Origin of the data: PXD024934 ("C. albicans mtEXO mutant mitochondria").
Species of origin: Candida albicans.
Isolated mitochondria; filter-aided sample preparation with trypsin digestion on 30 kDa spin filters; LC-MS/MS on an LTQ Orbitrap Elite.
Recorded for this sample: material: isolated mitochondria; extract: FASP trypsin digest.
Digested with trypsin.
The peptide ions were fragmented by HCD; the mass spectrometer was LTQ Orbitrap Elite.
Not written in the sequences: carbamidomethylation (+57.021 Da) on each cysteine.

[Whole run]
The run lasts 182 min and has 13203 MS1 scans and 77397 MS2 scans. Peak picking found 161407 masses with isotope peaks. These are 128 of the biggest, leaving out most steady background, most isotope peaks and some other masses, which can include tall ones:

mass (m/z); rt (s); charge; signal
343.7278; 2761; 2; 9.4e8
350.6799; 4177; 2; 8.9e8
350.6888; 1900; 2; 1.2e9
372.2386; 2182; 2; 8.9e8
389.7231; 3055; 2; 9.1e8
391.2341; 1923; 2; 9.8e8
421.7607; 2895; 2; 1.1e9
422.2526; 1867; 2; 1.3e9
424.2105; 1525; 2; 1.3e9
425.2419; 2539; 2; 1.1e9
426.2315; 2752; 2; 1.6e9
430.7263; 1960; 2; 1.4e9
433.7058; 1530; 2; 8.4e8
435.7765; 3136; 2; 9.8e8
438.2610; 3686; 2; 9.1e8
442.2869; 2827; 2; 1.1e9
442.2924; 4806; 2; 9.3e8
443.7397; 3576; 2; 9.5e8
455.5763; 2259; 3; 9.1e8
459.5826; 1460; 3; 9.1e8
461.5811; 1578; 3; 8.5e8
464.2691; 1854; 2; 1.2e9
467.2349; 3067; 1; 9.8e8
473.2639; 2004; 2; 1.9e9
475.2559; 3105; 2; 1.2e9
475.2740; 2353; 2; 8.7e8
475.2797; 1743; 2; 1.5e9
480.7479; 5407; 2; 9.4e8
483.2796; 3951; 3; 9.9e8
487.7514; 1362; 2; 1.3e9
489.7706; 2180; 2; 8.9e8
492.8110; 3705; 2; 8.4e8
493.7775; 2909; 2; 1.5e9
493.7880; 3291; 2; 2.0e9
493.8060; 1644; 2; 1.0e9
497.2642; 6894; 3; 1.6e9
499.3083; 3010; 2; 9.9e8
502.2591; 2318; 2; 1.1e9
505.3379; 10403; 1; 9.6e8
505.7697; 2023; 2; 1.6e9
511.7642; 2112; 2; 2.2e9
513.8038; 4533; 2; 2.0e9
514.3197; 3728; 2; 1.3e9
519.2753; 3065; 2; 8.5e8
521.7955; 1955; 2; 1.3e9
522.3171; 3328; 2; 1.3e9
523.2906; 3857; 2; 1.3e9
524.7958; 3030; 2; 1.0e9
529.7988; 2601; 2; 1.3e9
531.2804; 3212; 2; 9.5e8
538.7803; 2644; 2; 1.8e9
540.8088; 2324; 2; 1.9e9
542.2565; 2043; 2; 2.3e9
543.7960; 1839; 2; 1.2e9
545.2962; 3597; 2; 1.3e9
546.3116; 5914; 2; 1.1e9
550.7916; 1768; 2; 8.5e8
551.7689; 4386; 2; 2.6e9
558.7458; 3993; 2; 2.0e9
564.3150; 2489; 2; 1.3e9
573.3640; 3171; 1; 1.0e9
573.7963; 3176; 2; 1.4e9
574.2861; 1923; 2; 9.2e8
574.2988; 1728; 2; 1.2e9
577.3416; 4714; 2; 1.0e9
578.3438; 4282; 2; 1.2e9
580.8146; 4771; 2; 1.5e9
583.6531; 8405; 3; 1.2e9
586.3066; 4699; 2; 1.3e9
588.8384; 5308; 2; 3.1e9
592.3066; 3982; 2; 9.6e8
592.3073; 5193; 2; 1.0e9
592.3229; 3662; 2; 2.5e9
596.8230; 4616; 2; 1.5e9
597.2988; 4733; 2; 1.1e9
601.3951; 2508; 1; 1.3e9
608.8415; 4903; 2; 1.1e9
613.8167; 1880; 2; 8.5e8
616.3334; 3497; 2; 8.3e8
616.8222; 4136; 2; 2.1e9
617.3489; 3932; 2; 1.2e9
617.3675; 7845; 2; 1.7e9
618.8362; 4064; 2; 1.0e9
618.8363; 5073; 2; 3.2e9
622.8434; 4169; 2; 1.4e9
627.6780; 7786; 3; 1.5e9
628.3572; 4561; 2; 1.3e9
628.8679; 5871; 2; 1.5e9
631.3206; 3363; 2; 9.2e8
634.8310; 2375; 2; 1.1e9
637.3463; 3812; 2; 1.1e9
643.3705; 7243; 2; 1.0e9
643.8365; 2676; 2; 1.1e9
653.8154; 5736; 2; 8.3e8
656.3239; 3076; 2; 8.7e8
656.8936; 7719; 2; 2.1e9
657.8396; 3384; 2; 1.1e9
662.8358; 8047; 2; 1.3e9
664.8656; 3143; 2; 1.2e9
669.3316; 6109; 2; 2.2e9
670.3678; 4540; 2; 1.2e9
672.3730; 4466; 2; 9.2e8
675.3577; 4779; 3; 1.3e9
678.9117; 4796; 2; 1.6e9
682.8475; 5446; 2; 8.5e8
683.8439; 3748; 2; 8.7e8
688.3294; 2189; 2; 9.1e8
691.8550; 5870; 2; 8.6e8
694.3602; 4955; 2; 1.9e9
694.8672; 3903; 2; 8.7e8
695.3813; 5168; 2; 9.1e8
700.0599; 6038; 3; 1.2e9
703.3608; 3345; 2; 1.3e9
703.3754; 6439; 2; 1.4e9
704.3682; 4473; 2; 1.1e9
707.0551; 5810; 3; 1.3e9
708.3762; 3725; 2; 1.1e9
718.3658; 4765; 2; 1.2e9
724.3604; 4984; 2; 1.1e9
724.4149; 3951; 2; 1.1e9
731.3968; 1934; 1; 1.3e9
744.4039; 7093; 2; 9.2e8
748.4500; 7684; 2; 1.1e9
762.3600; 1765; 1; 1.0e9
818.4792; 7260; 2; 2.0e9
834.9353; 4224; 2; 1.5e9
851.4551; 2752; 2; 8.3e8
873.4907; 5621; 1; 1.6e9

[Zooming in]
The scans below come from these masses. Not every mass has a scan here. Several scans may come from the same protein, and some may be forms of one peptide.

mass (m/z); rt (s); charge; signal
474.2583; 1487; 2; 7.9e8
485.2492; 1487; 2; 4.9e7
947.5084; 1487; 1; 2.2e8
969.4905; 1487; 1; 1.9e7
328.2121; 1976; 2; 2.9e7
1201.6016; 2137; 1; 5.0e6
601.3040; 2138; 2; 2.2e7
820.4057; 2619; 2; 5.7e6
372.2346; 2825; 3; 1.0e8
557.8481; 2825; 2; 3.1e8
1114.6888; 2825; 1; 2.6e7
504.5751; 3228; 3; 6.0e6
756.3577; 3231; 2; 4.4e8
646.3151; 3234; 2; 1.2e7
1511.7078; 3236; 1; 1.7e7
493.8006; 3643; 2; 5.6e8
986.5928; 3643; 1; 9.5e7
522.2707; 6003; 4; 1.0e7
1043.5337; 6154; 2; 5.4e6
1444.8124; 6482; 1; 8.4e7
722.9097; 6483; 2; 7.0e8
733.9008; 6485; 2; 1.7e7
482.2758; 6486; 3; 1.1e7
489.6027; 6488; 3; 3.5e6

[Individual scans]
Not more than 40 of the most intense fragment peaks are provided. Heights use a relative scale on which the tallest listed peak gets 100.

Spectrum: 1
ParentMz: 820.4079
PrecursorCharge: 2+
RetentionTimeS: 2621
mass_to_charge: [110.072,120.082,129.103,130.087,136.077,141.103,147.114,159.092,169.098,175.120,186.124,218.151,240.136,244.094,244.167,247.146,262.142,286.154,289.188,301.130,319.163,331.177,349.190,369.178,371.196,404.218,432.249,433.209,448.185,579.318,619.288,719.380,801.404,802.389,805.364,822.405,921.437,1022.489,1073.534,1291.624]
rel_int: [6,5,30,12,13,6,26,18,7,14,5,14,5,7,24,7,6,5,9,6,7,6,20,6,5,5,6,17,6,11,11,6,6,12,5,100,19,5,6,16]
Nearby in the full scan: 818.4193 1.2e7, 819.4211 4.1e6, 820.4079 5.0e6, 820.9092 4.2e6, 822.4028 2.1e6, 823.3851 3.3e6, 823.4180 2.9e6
Ion assignments: 129.103 = y1-H2O | 130.087 = y1-NH3 | 136.077 = imm(Y) | 147.114 = y1 | 169.098 = b2-NH3 | 186.124 = b2 | 218.151 = y2 | 289.188 = y3 | 331.177 = b3-H2O | 349.190 = b3 | 371.196 = internal PATT | 404.218 = y4 | 433.209 = internal YPAT | 719.380 = b7 | 921.437 = y9 | 1022.489 = y10 | 1073.534 = b11 | 1291.624 = y13
Sequences that fit: {"KGYPATTPEGAYDAAK": "confident"}
From: Succinate--CoA ligase [ADP-forming] subunit beta, mitochondrial (LSC2, A0A1D8PTB5)

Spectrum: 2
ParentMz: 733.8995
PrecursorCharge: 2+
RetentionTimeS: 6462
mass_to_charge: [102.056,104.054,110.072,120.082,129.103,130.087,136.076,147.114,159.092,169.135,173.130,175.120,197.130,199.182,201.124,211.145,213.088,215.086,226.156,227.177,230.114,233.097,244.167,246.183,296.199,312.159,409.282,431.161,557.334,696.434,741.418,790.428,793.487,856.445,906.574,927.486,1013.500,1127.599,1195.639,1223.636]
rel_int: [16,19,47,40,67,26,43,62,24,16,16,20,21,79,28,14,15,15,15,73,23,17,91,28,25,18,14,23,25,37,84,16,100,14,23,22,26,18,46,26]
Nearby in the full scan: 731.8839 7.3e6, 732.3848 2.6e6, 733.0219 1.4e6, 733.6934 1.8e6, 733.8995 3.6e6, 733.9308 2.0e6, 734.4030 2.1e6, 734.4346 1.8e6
Ion assignments: 129.103 = y1-H2O | 130.087 = y1-NH3 | 136.076 = imm(Y) | 147.114 = y1 | 226.156 = y2-H2O | 230.114 = b3 | 244.167 = y2 | 1013.500 = b10 | 1195.639 = a12 | 1223.636 = b12
Sequences that fit: {"SAALLSEYGVPIPK with a sodium ion in place of a proton (+21.982 Da) (unlocalised)": "doubtful"}
From: Succinate--CoA ligase [ADP-forming] subunit beta, mitochondrial (LSC2, A0A1D8PTB5), if the peptide is right

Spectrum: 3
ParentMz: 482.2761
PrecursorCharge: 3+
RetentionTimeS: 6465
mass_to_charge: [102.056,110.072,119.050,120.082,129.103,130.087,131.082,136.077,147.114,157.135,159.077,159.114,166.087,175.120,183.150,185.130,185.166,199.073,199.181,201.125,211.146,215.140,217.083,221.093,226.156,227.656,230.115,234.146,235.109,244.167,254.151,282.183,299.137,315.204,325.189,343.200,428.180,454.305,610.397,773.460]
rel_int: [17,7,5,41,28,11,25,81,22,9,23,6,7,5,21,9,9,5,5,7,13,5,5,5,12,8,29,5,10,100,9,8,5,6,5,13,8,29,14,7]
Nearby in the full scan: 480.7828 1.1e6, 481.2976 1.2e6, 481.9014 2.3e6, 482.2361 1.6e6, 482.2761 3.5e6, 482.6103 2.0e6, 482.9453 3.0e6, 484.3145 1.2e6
Ion assignments: 102.056 = imm(E) | 129.103 = y1-H2O | 130.087 = y1-NH3 | 131.082 = a2 | 136.077 = imm(Y) | 147.114 = y1 | 157.135 = internal AL-CO | 159.077 = b2 | 183.150 = internal PI-CO | 185.130 = internal AL | 199.073 = internal SE-H2O | 201.125 = internal LS | 211.146 = internal PI | 217.083 = internal SE | 221.093 = internal YG | 226.156 = y2-H2O | 227.656 = y4++ | 230.115 = b3 | 244.167 = y2 | 254.151 = internal GVP | 315.204 = a4 | 325.189 = b4-H2O | 343.200 = b4 | 454.305 = y4 | 610.397 = y6 | 773.460 = y7
Sequences that fit: {"SAALLSEYGVPIPK": "confident"}
From: Succinate--CoA ligase [ADP-forming] subunit beta, mitochondrial (LSC2, A0A1D8PTB5)

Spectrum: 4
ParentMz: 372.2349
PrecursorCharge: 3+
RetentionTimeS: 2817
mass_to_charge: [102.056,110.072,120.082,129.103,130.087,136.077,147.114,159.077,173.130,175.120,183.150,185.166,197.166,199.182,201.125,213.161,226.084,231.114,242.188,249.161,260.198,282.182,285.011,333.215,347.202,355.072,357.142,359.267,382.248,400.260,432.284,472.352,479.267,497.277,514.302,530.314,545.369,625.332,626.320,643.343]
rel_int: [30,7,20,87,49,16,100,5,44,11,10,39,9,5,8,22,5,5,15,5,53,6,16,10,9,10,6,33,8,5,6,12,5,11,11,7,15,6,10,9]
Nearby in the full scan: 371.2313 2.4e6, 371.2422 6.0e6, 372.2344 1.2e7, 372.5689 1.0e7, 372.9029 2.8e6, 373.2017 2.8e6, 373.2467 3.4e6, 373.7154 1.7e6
Ion assignments: 102.056 = imm(E) | 129.103 = y1-H2O | 130.087 = y1-NH3 | 147.114 = y1 | 159.077 = internal GT | 185.166 = internal LV-CO | 213.161 = internal LV | 242.188 = b2 | 260.198 = y2 | 282.182 = b3-NH3 | 359.267 = y3 | 382.248 = b4-H2O | 400.260 = b4 | 472.352 = y4 | 497.277 = b5-NH3 | 514.302 = b5 | 625.332 = b6-H2O | 626.320 = b6-NH3 | 643.343 = b6
Sequences that fit: {"KLGTNELVIK": "confident"}
From: Succinate--CoA ligase [ADP-forming] subunit beta, mitochondrial (LSC2, A0A1D8PTB5)

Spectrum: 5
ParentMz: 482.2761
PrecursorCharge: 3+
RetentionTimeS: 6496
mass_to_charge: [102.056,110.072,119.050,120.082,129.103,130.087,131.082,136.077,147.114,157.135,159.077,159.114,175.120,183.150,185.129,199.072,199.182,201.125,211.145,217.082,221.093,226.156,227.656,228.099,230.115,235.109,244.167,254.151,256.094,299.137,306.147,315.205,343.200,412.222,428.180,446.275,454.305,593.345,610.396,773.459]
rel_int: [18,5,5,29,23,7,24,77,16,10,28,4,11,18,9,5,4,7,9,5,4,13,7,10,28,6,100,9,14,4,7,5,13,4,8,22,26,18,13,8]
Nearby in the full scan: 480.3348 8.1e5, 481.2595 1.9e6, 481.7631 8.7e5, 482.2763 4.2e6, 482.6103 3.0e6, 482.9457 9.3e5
Same precursor as scan 3. Shared peaks include scan 3's b3, b4, y1, y2, y4, y4++, y6 and y7.
Ion assignments: 102.056 = imm(E) | 129.103 = y1-H2O | 130.087 = y1-NH3 | 131.082 = a2 | 136.077 = imm(Y) | 147.114 = y1 | 157.135 = internal AL-CO | 159.077 = b2 | 183.150 = internal PI-CO | 185.129 = internal AL | 199.072 = internal SE-H2O | 201.125 = internal LS | 211.145 = internal PI | 217.082 = internal SE | 221.093 = internal YG | 226.156 = y2-H2O | 227.656 = y4++ | 230.115 = b3 | 244.167 = y2 | 254.151 = internal GVP | 315.205 = a4 | 343.200 = b4 | 454.305 = y4 | 610.396 = y6 | 773.459 = y7
Sequences that fit: {"SAALLSEYGVPIPK": "confident"}
From: Succinate--CoA ligase [ADP-forming] subunit beta, mitochondrial (LSC2, A0A1D8PTB5)

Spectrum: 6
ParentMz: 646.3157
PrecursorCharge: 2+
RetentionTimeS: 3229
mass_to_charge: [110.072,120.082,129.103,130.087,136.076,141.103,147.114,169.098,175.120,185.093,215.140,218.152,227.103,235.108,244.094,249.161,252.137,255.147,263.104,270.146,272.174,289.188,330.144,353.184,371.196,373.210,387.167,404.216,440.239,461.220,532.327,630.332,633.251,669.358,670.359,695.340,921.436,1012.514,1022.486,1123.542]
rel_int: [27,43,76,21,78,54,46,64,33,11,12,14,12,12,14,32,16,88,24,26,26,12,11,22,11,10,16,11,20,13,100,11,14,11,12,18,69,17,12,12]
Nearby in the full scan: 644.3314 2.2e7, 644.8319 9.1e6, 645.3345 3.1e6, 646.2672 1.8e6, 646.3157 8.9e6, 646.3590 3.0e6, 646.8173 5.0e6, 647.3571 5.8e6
Relative to scan 1, the neutral mass is about 348.18 Da lighter. Recurring here: scan 1's y1, y2, y3, y4, y9 and y10. Shifted by that mass: scan 1's b7 to 371.196 (b4 here).
Ion assignments: 129.103 = y1-H2O | 130.087 = y1-NH3 | 136.076 = imm(Y) | 141.103 = a2 | 147.114 = y1 | 169.098 = b2 | 218.152 = y2 | 227.103 = internal PE | 235.108 = internal AY | 252.137 = b3-H2O | 270.146 = b3 | 289.188 = y3 | 353.184 = b4-H2O | 371.196 = b4 | 404.216 = y4 | 461.220 = y9++ | 633.251 = internal PEGAYD | 695.340 = y7 | 921.436 = y9 | 1022.486 = y10 | 1123.542 = y11
Sequences that fit: {"PATTPEGAYDAAK": "confident"}
From: Succinate--CoA ligase [ADP-forming] subunit beta, mitochondrial (LSC2, A0A1D8PTB5)

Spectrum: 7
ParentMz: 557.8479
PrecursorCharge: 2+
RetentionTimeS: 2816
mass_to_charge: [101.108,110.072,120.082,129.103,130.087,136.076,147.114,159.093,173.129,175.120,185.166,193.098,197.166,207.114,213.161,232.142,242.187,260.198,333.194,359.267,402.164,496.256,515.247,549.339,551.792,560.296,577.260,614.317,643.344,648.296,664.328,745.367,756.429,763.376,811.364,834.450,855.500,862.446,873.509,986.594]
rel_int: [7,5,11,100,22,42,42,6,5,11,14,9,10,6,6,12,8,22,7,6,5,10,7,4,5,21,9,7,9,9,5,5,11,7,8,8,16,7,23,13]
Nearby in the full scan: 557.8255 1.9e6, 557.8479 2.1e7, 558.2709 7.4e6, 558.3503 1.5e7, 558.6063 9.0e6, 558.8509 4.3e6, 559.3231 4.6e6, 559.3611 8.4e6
Same neutral mass as scan 4, in a different charge state and at about the same time. The peaks in common include scan 4's b2, b6, y1, y2 and y3.
Ion assignments: 101.108 = a1 | 129.103 = y1-H2O | 130.087 = y1-NH3 | 147.114 = y1 | 242.187 = b2 | 260.198 = y2 | 359.267 = y3 | 402.164 = internal GTNE | 549.339 = prec-NH3++ | 643.344 = b6 | 756.429 = b7 | 855.500 = b8 | 873.509 = y8 | 986.594 = y9
Sequences that fit: {"KLGTNELVIK": "confident"}
From: Succinate--CoA ligase [ADP-forming] subunit beta, mitochondrial (LSC2, A0A1D8PTB5)

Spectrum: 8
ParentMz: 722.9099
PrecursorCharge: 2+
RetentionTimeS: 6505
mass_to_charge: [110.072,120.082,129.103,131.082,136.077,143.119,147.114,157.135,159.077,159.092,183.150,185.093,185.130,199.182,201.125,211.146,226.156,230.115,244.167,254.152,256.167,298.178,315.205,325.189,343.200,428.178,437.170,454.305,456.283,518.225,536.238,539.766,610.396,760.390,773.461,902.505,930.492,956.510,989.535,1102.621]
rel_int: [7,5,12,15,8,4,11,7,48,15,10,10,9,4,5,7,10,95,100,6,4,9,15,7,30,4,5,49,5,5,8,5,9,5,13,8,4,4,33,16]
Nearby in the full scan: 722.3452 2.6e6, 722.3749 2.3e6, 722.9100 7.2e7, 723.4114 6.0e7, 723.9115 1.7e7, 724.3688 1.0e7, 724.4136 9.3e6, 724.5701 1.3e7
Same neutral mass as scan 3, at another charge. Shared peaks include that scan's b2, b3, b4, y1, y2, y4, y6 and y7.
Ion assignments: 129.103 = y1-H2O | 131.082 = a2 | 136.077 = imm(Y) | 147.114 = y1 | 157.135 = internal AL-CO | 159.077 = b2 | 183.150 = internal PI-CO | 185.130 = internal AL | 201.125 = internal LS | 211.146 = internal PI | 226.156 = y2-H2O | 230.115 = b3 | 244.167 = y2 | 254.152 = internal GVP | 256.167 = internal AAL | 315.205 = a4 | 325.189 = b4-H2O | 343.200 = b4 | 437.170 = internal SEYG | 454.305 = y4 | 456.283 = b5 | 610.396 = y6 | 773.461 = y7 | 902.505 = y8 | 989.535 = y9 | 1102.621 = y10
Sequences that fit: {"SAALLSEYGVPIPK": "confident"}
From: Succinate--CoA ligase [ADP-forming] subunit beta, mitochondrial (LSC2, A0A1D8PTB5)

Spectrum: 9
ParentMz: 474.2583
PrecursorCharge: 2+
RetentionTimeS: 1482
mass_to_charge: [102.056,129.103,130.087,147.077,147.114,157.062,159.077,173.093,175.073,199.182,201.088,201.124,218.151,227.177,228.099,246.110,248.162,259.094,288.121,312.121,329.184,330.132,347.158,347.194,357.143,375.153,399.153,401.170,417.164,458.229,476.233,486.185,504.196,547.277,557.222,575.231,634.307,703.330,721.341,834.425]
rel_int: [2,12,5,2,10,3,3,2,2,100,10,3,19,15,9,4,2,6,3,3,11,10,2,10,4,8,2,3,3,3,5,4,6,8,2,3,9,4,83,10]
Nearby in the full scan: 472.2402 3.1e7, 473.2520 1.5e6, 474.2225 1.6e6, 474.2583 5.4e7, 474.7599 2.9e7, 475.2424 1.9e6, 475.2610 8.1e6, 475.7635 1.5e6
Ion assignments: 102.056 = imm(E) | 129.103 = y1-H2O | 130.087 = y1-NH3 | 147.077 = internal SS-CO | 147.114 = y1 | 157.062 = internal SS-H2O | 159.077 = internal SA | 173.093 = internal AE-CO | 175.073 = internal SS | 199.182 = a2 | 201.088 = internal AE | 201.124 = y2-NH3 | 218.151 = y2 | 227.177 = b2 | 228.099 = internal SSA-H2O | 246.110 = internal SSA | 259.094 = internal EE | 288.121 = internal SAE | 312.121 = internal AEE-H2O | 329.184 = y3-H2O | 330.132 = internal AEE | 347.194 = y3 | 375.153 = internal SSAE | 401.170 = internal AEEA | 417.164 = internal SAEE | 458.229 = y4-H2O | 476.233 = y4 | 547.277 = y5 | 634.307 = y6 | 703.330 = y7-H2O | 721.341 = y7 | 834.425 = y8
Sequences that fit: {"LISSAEEAK": "confident"}
From: Succinate--CoA ligase [ADP-forming] subunit beta, mitochondrial (LSC2, A0A1D8PTB5)

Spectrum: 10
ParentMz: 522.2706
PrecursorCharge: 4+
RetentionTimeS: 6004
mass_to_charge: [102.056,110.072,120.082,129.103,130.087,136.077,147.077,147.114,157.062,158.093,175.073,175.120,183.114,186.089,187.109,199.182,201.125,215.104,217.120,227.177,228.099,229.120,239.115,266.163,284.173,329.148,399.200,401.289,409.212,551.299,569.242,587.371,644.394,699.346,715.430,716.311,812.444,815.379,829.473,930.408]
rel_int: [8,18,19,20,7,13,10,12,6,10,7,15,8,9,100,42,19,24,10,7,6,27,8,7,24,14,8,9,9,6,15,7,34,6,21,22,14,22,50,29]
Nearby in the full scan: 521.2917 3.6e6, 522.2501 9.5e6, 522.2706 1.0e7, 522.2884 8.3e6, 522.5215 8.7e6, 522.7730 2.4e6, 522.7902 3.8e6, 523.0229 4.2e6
Ion assignments: 102.056 = imm(E) | 110.072 = imm(H) | 129.103 = y1-H2O | 130.087 = y1-NH3 | 147.114 = y1 | 199.182 = a2 | 227.177 = b2 | 266.163 = y2-H2O | 284.173 = y2 | 399.200 = y3
Sequences that fit: {"LISSAEEAKDLASQMLN(+0.98)HK": "tentative"}
From: Succinate--CoA ligase [ADP-forming] subunit beta, mitochondrial (LSC2, A0A1D8PTB5), if the peptide is right

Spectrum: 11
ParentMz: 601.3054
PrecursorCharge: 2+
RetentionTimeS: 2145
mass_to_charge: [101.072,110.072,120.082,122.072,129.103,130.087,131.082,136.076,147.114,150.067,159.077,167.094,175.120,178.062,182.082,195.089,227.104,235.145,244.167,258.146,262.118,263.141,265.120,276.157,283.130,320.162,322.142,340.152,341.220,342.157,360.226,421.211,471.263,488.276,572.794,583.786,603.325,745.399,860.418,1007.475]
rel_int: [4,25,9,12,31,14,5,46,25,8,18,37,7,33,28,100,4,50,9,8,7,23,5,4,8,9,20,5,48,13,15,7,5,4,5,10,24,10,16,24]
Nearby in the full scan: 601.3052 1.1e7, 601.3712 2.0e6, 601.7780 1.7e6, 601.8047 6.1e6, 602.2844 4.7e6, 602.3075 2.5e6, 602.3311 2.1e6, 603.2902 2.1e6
Ion assignments: 101.072 = imm(Q) | 110.072 = imm(H) | 120.082 = imm(F) | 129.103 = y1-H2O | 130.087 = y1-NH3 | 147.114 = y1 | 167.094 = a2 | 195.089 = b2 | 258.146 = internal SGL | 342.157 = b3 | 360.226 = y4 | 471.263 = y5-NH3 | 572.794 = y11++
Sequences that fit: {"GHFDSGLQGGVK": "confident"}
From: Succinate--CoA ligase [ADP-forming] subunit beta, mitochondrial (LSC2, A0A1D8PTB5)

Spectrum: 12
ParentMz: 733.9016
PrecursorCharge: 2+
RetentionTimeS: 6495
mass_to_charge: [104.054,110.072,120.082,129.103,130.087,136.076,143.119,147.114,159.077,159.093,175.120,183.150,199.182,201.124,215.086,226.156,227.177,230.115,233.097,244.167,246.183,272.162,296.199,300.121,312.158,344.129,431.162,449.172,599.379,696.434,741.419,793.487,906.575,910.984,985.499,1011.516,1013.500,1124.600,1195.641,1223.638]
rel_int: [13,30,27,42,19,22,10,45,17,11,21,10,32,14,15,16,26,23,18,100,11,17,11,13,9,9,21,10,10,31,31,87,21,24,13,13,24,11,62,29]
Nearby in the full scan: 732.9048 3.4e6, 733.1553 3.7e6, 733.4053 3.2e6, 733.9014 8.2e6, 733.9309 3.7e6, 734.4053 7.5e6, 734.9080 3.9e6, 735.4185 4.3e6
Compared with scan 3, this peptide measures about 21.98 Da heavier. Recurring here: scan 3's b2, b3, y1 and y2.
Ion assignments: 129.103 = y1-H2O | 130.087 = y1-NH3 | 136.076 = imm(Y) | 147.114 = y1 | 159.077 = b2 | 226.156 = y2-H2O | 230.115 = b3 | 244.167 = y2 | 985.499 = a10 | 1011.516 = y9 | 1013.500 = b10 | 1124.600 = y10 | 1195.641 = a12 | 1223.638 = b12
Sequences that fit: {"SAALLSEYGVPIPK plus a sodium ion in place of a proton (+21.982 Da), site not determined": "fairly confident"}
From: Succinate--CoA ligase [ADP-forming] subunit beta, mitochondrial (LSC2, A0A1D8PTB5)

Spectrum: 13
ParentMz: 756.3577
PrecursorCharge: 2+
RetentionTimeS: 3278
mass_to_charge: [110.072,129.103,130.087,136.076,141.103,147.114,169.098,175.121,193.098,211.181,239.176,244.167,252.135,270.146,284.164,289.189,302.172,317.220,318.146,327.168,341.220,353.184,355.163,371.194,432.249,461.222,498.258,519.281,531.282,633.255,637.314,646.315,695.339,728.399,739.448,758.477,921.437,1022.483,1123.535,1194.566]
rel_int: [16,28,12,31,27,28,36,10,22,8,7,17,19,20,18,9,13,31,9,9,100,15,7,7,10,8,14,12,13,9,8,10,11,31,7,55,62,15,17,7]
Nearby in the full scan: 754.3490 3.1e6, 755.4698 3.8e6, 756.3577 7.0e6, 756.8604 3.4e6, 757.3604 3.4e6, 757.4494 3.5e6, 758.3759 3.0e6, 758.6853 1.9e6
Against scan 1, the neutral mass is about 128.10 Da lighter. The peaks in common include that scan's y1, y3, y9 and y10.
Ion assignments: 129.103 = y1-H2O | 130.087 = y1-NH3 | 136.076 = imm(Y) | 147.114 = y1 | 193.098 = a2 | 252.135 = internal PAT-H2O | 270.146 = internal PAT | 289.189 = y3 | 318.146 = b3 | 355.163 = internal PEGA | 371.194 = internal PATT | 461.222 = y9++ | 633.255 = internal PEGAYD | 637.314 = y13-H2O++ | 646.315 = y13++ | 695.339 = y7 | 921.437 = y9 | 1022.483 = y10 | 1123.535 = y11 | 1194.566 = y12
Sequences that fit: {"GYPATTPEGAYDAAK": "confident"}
From: Succinate--CoA ligase [ADP-forming] subunit beta, mitochondrial (LSC2, A0A1D8PTB5)

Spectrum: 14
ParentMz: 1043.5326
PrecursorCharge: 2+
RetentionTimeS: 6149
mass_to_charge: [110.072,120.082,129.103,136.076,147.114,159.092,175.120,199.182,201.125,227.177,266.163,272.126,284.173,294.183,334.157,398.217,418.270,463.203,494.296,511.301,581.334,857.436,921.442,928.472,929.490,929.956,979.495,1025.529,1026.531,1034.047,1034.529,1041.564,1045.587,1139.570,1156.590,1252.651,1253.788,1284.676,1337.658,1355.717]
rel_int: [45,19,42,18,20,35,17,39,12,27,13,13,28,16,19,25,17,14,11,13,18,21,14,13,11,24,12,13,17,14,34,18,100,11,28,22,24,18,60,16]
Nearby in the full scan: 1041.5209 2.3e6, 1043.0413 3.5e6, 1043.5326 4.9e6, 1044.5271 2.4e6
Ion assignments: 110.072 = imm(H) | 129.103 = y1-H2O | 147.114 = y1 | 199.182 = a2 | 201.125 = internal IS | 227.177 = b2 | 266.163 = y2-H2O | 284.173 = y2 | 398.217 = y3 | 511.301 = y4 | 857.436 = y7 | 921.442 = y17-NH3++ | 928.472 = y8 | 929.956 = y17++ | 1034.529 = prec-NH3++ | 1041.564 = y9 | 1156.590 = y10 | 1284.676 = y11 | 1355.717 = y12
Sequences that fit: {"LISSAEEAKDLASQMLNHK selected as M+1": "fairly confident"}
From: Succinate--CoA ligase [ADP-forming] subunit beta, mitochondrial (LSC2, A0A1D8PTB5)

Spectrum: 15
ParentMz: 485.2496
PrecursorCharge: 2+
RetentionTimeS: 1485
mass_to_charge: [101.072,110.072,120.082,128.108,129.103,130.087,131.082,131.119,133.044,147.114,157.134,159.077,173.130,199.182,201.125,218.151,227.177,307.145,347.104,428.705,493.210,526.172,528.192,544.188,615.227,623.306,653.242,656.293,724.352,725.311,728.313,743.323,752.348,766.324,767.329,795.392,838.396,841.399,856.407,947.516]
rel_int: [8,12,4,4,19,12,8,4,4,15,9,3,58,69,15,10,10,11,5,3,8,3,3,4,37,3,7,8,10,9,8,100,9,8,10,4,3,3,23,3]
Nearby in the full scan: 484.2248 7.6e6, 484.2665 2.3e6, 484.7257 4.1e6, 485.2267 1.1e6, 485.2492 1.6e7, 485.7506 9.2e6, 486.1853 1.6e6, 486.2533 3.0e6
Relative to scan 9, this peptide measures about 21.98 Da heavier. The peaks in common include that scan's b2, y1 and y2. Shifted by that mass: scan 9's y6 to 656.293, y7 to 743.323, y8 to 856.407.
Ion assignments: 129.103 = y1-H2O | 130.087 = y1-NH3 | 131.082 = internal SA-CO | 147.114 = y1 | 159.077 = internal SA | 199.182 = a2 | 201.125 = y2-NH3 | 218.151 = y2 | 227.177 = b2 | 428.705 = y8++ | 656.293 = y6 | 724.352 = a7 | 725.311 = y7-H2O | 743.323 = y7 | 752.348 = b7 | 838.396 = y8-H2O | 856.407 = y8
Sequences that fit: {"LISSAEEAK with a sodium ion in place of a proton (+21.982 Da); the site is not settled": "fairly confident"}
From: Succinate--CoA ligase [ADP-forming] subunit beta, mitochondrial (LSC2, A0A1D8PTB5)

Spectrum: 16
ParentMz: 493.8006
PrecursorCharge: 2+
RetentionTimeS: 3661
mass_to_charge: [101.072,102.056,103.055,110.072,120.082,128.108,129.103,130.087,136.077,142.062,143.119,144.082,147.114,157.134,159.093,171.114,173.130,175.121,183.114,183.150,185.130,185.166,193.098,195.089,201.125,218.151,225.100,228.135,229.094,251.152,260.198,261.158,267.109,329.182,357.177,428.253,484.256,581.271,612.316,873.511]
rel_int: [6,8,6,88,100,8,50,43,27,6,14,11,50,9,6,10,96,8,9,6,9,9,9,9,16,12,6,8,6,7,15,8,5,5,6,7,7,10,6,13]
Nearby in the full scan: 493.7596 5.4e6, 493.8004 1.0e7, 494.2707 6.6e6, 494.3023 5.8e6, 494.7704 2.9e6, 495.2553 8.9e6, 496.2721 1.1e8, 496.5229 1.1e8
Against scan 7, the neutral mass is about 128.09 Da lighter. The peaks in common include scan 7's y1, y2 and y8.
Ion assignments: 102.056 = imm(E) | 129.103 = y1-H2O | 130.087 = y1-NH3 | 143.119 = a2 | 147.114 = y1 | 171.114 = b2 | 260.198 = y2 | 357.177 = internal NEL | 428.253 = y8-H2O++ | 873.511 = y8
Sequences that fit: {"LGTNELVIK": "confident"}
From: Succinate--CoA ligase [ADP-forming] subunit beta, mitochondrial (LSC2, A0A1D8PTB5)

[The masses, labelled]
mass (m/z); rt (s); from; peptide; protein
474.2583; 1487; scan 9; LISSAEEAK; LSC2
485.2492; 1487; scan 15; LISSAEEAK + a sodium ion in place of a proton (+21.982 Da) (site open); LSC2
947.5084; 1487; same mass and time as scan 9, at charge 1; LISSAEEAK; LSC2
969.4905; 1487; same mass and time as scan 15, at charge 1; LISSAEEAK and a sodium ion in place of a proton (+21.982 Da), position not fixed by the fragments; LSC2
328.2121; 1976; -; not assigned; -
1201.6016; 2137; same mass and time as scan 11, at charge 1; GHFDSGLQGGVK; LSC2
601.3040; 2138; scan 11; GHFDSGLQGGVK; LSC2
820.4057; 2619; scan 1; KGYPATTPEGAYDAAK; LSC2
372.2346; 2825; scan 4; KLGTNELVIK; LSC2
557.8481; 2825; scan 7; KLGTNELVIK; LSC2
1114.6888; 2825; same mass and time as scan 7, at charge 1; KLGTNELVIK; LSC2
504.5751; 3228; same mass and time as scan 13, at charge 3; GYPATTPEGAYDAAK; LSC2
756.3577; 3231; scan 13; GYPATTPEGAYDAAK; LSC2
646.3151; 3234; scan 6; PATTPEGAYDAAK; LSC2
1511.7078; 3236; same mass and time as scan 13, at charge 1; GYPATTPEGAYDAAK; LSC2
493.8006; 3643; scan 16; LGTNELVIK; LSC2
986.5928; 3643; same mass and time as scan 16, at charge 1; LGTNELVIK; LSC2
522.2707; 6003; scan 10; LISSAEEAKDLASQMLN(+0.98)HK (uncertain); LSC2, if the peptide is right
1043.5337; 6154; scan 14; LISSAEEAKDLASQMLNHK selected as M+1; LSC2
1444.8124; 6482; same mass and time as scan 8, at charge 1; SAALLSEYGVPIPK; LSC2
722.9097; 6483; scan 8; SAALLSEYGVPIPK; LSC2
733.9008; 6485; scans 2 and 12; SAALLSEYGVPIPK with a sodium ion in place of a proton (+21.982 Da) (unlocalised); LSC2
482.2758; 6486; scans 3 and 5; SAALLSEYGVPIPK; LSC2
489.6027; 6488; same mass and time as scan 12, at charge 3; SAALLSEYGVPIPK and a sodium ion in place of a proton (+21.982 Da), position not fixed by the fragments; LSC2

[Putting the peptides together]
- Scans 1, 3, 4, 5, 6, 7, 8, 9, 11, 12, 13, 14, 15 and 16: 9 peptides of Succinate--CoA ligase [ADP-forming] subunit beta, mitochondrial (LSC2, A0A1D8PTB5). These scans cover residues 27-65 and 76-106 of its 415 residues. Scans 2 and 10 may belong here too.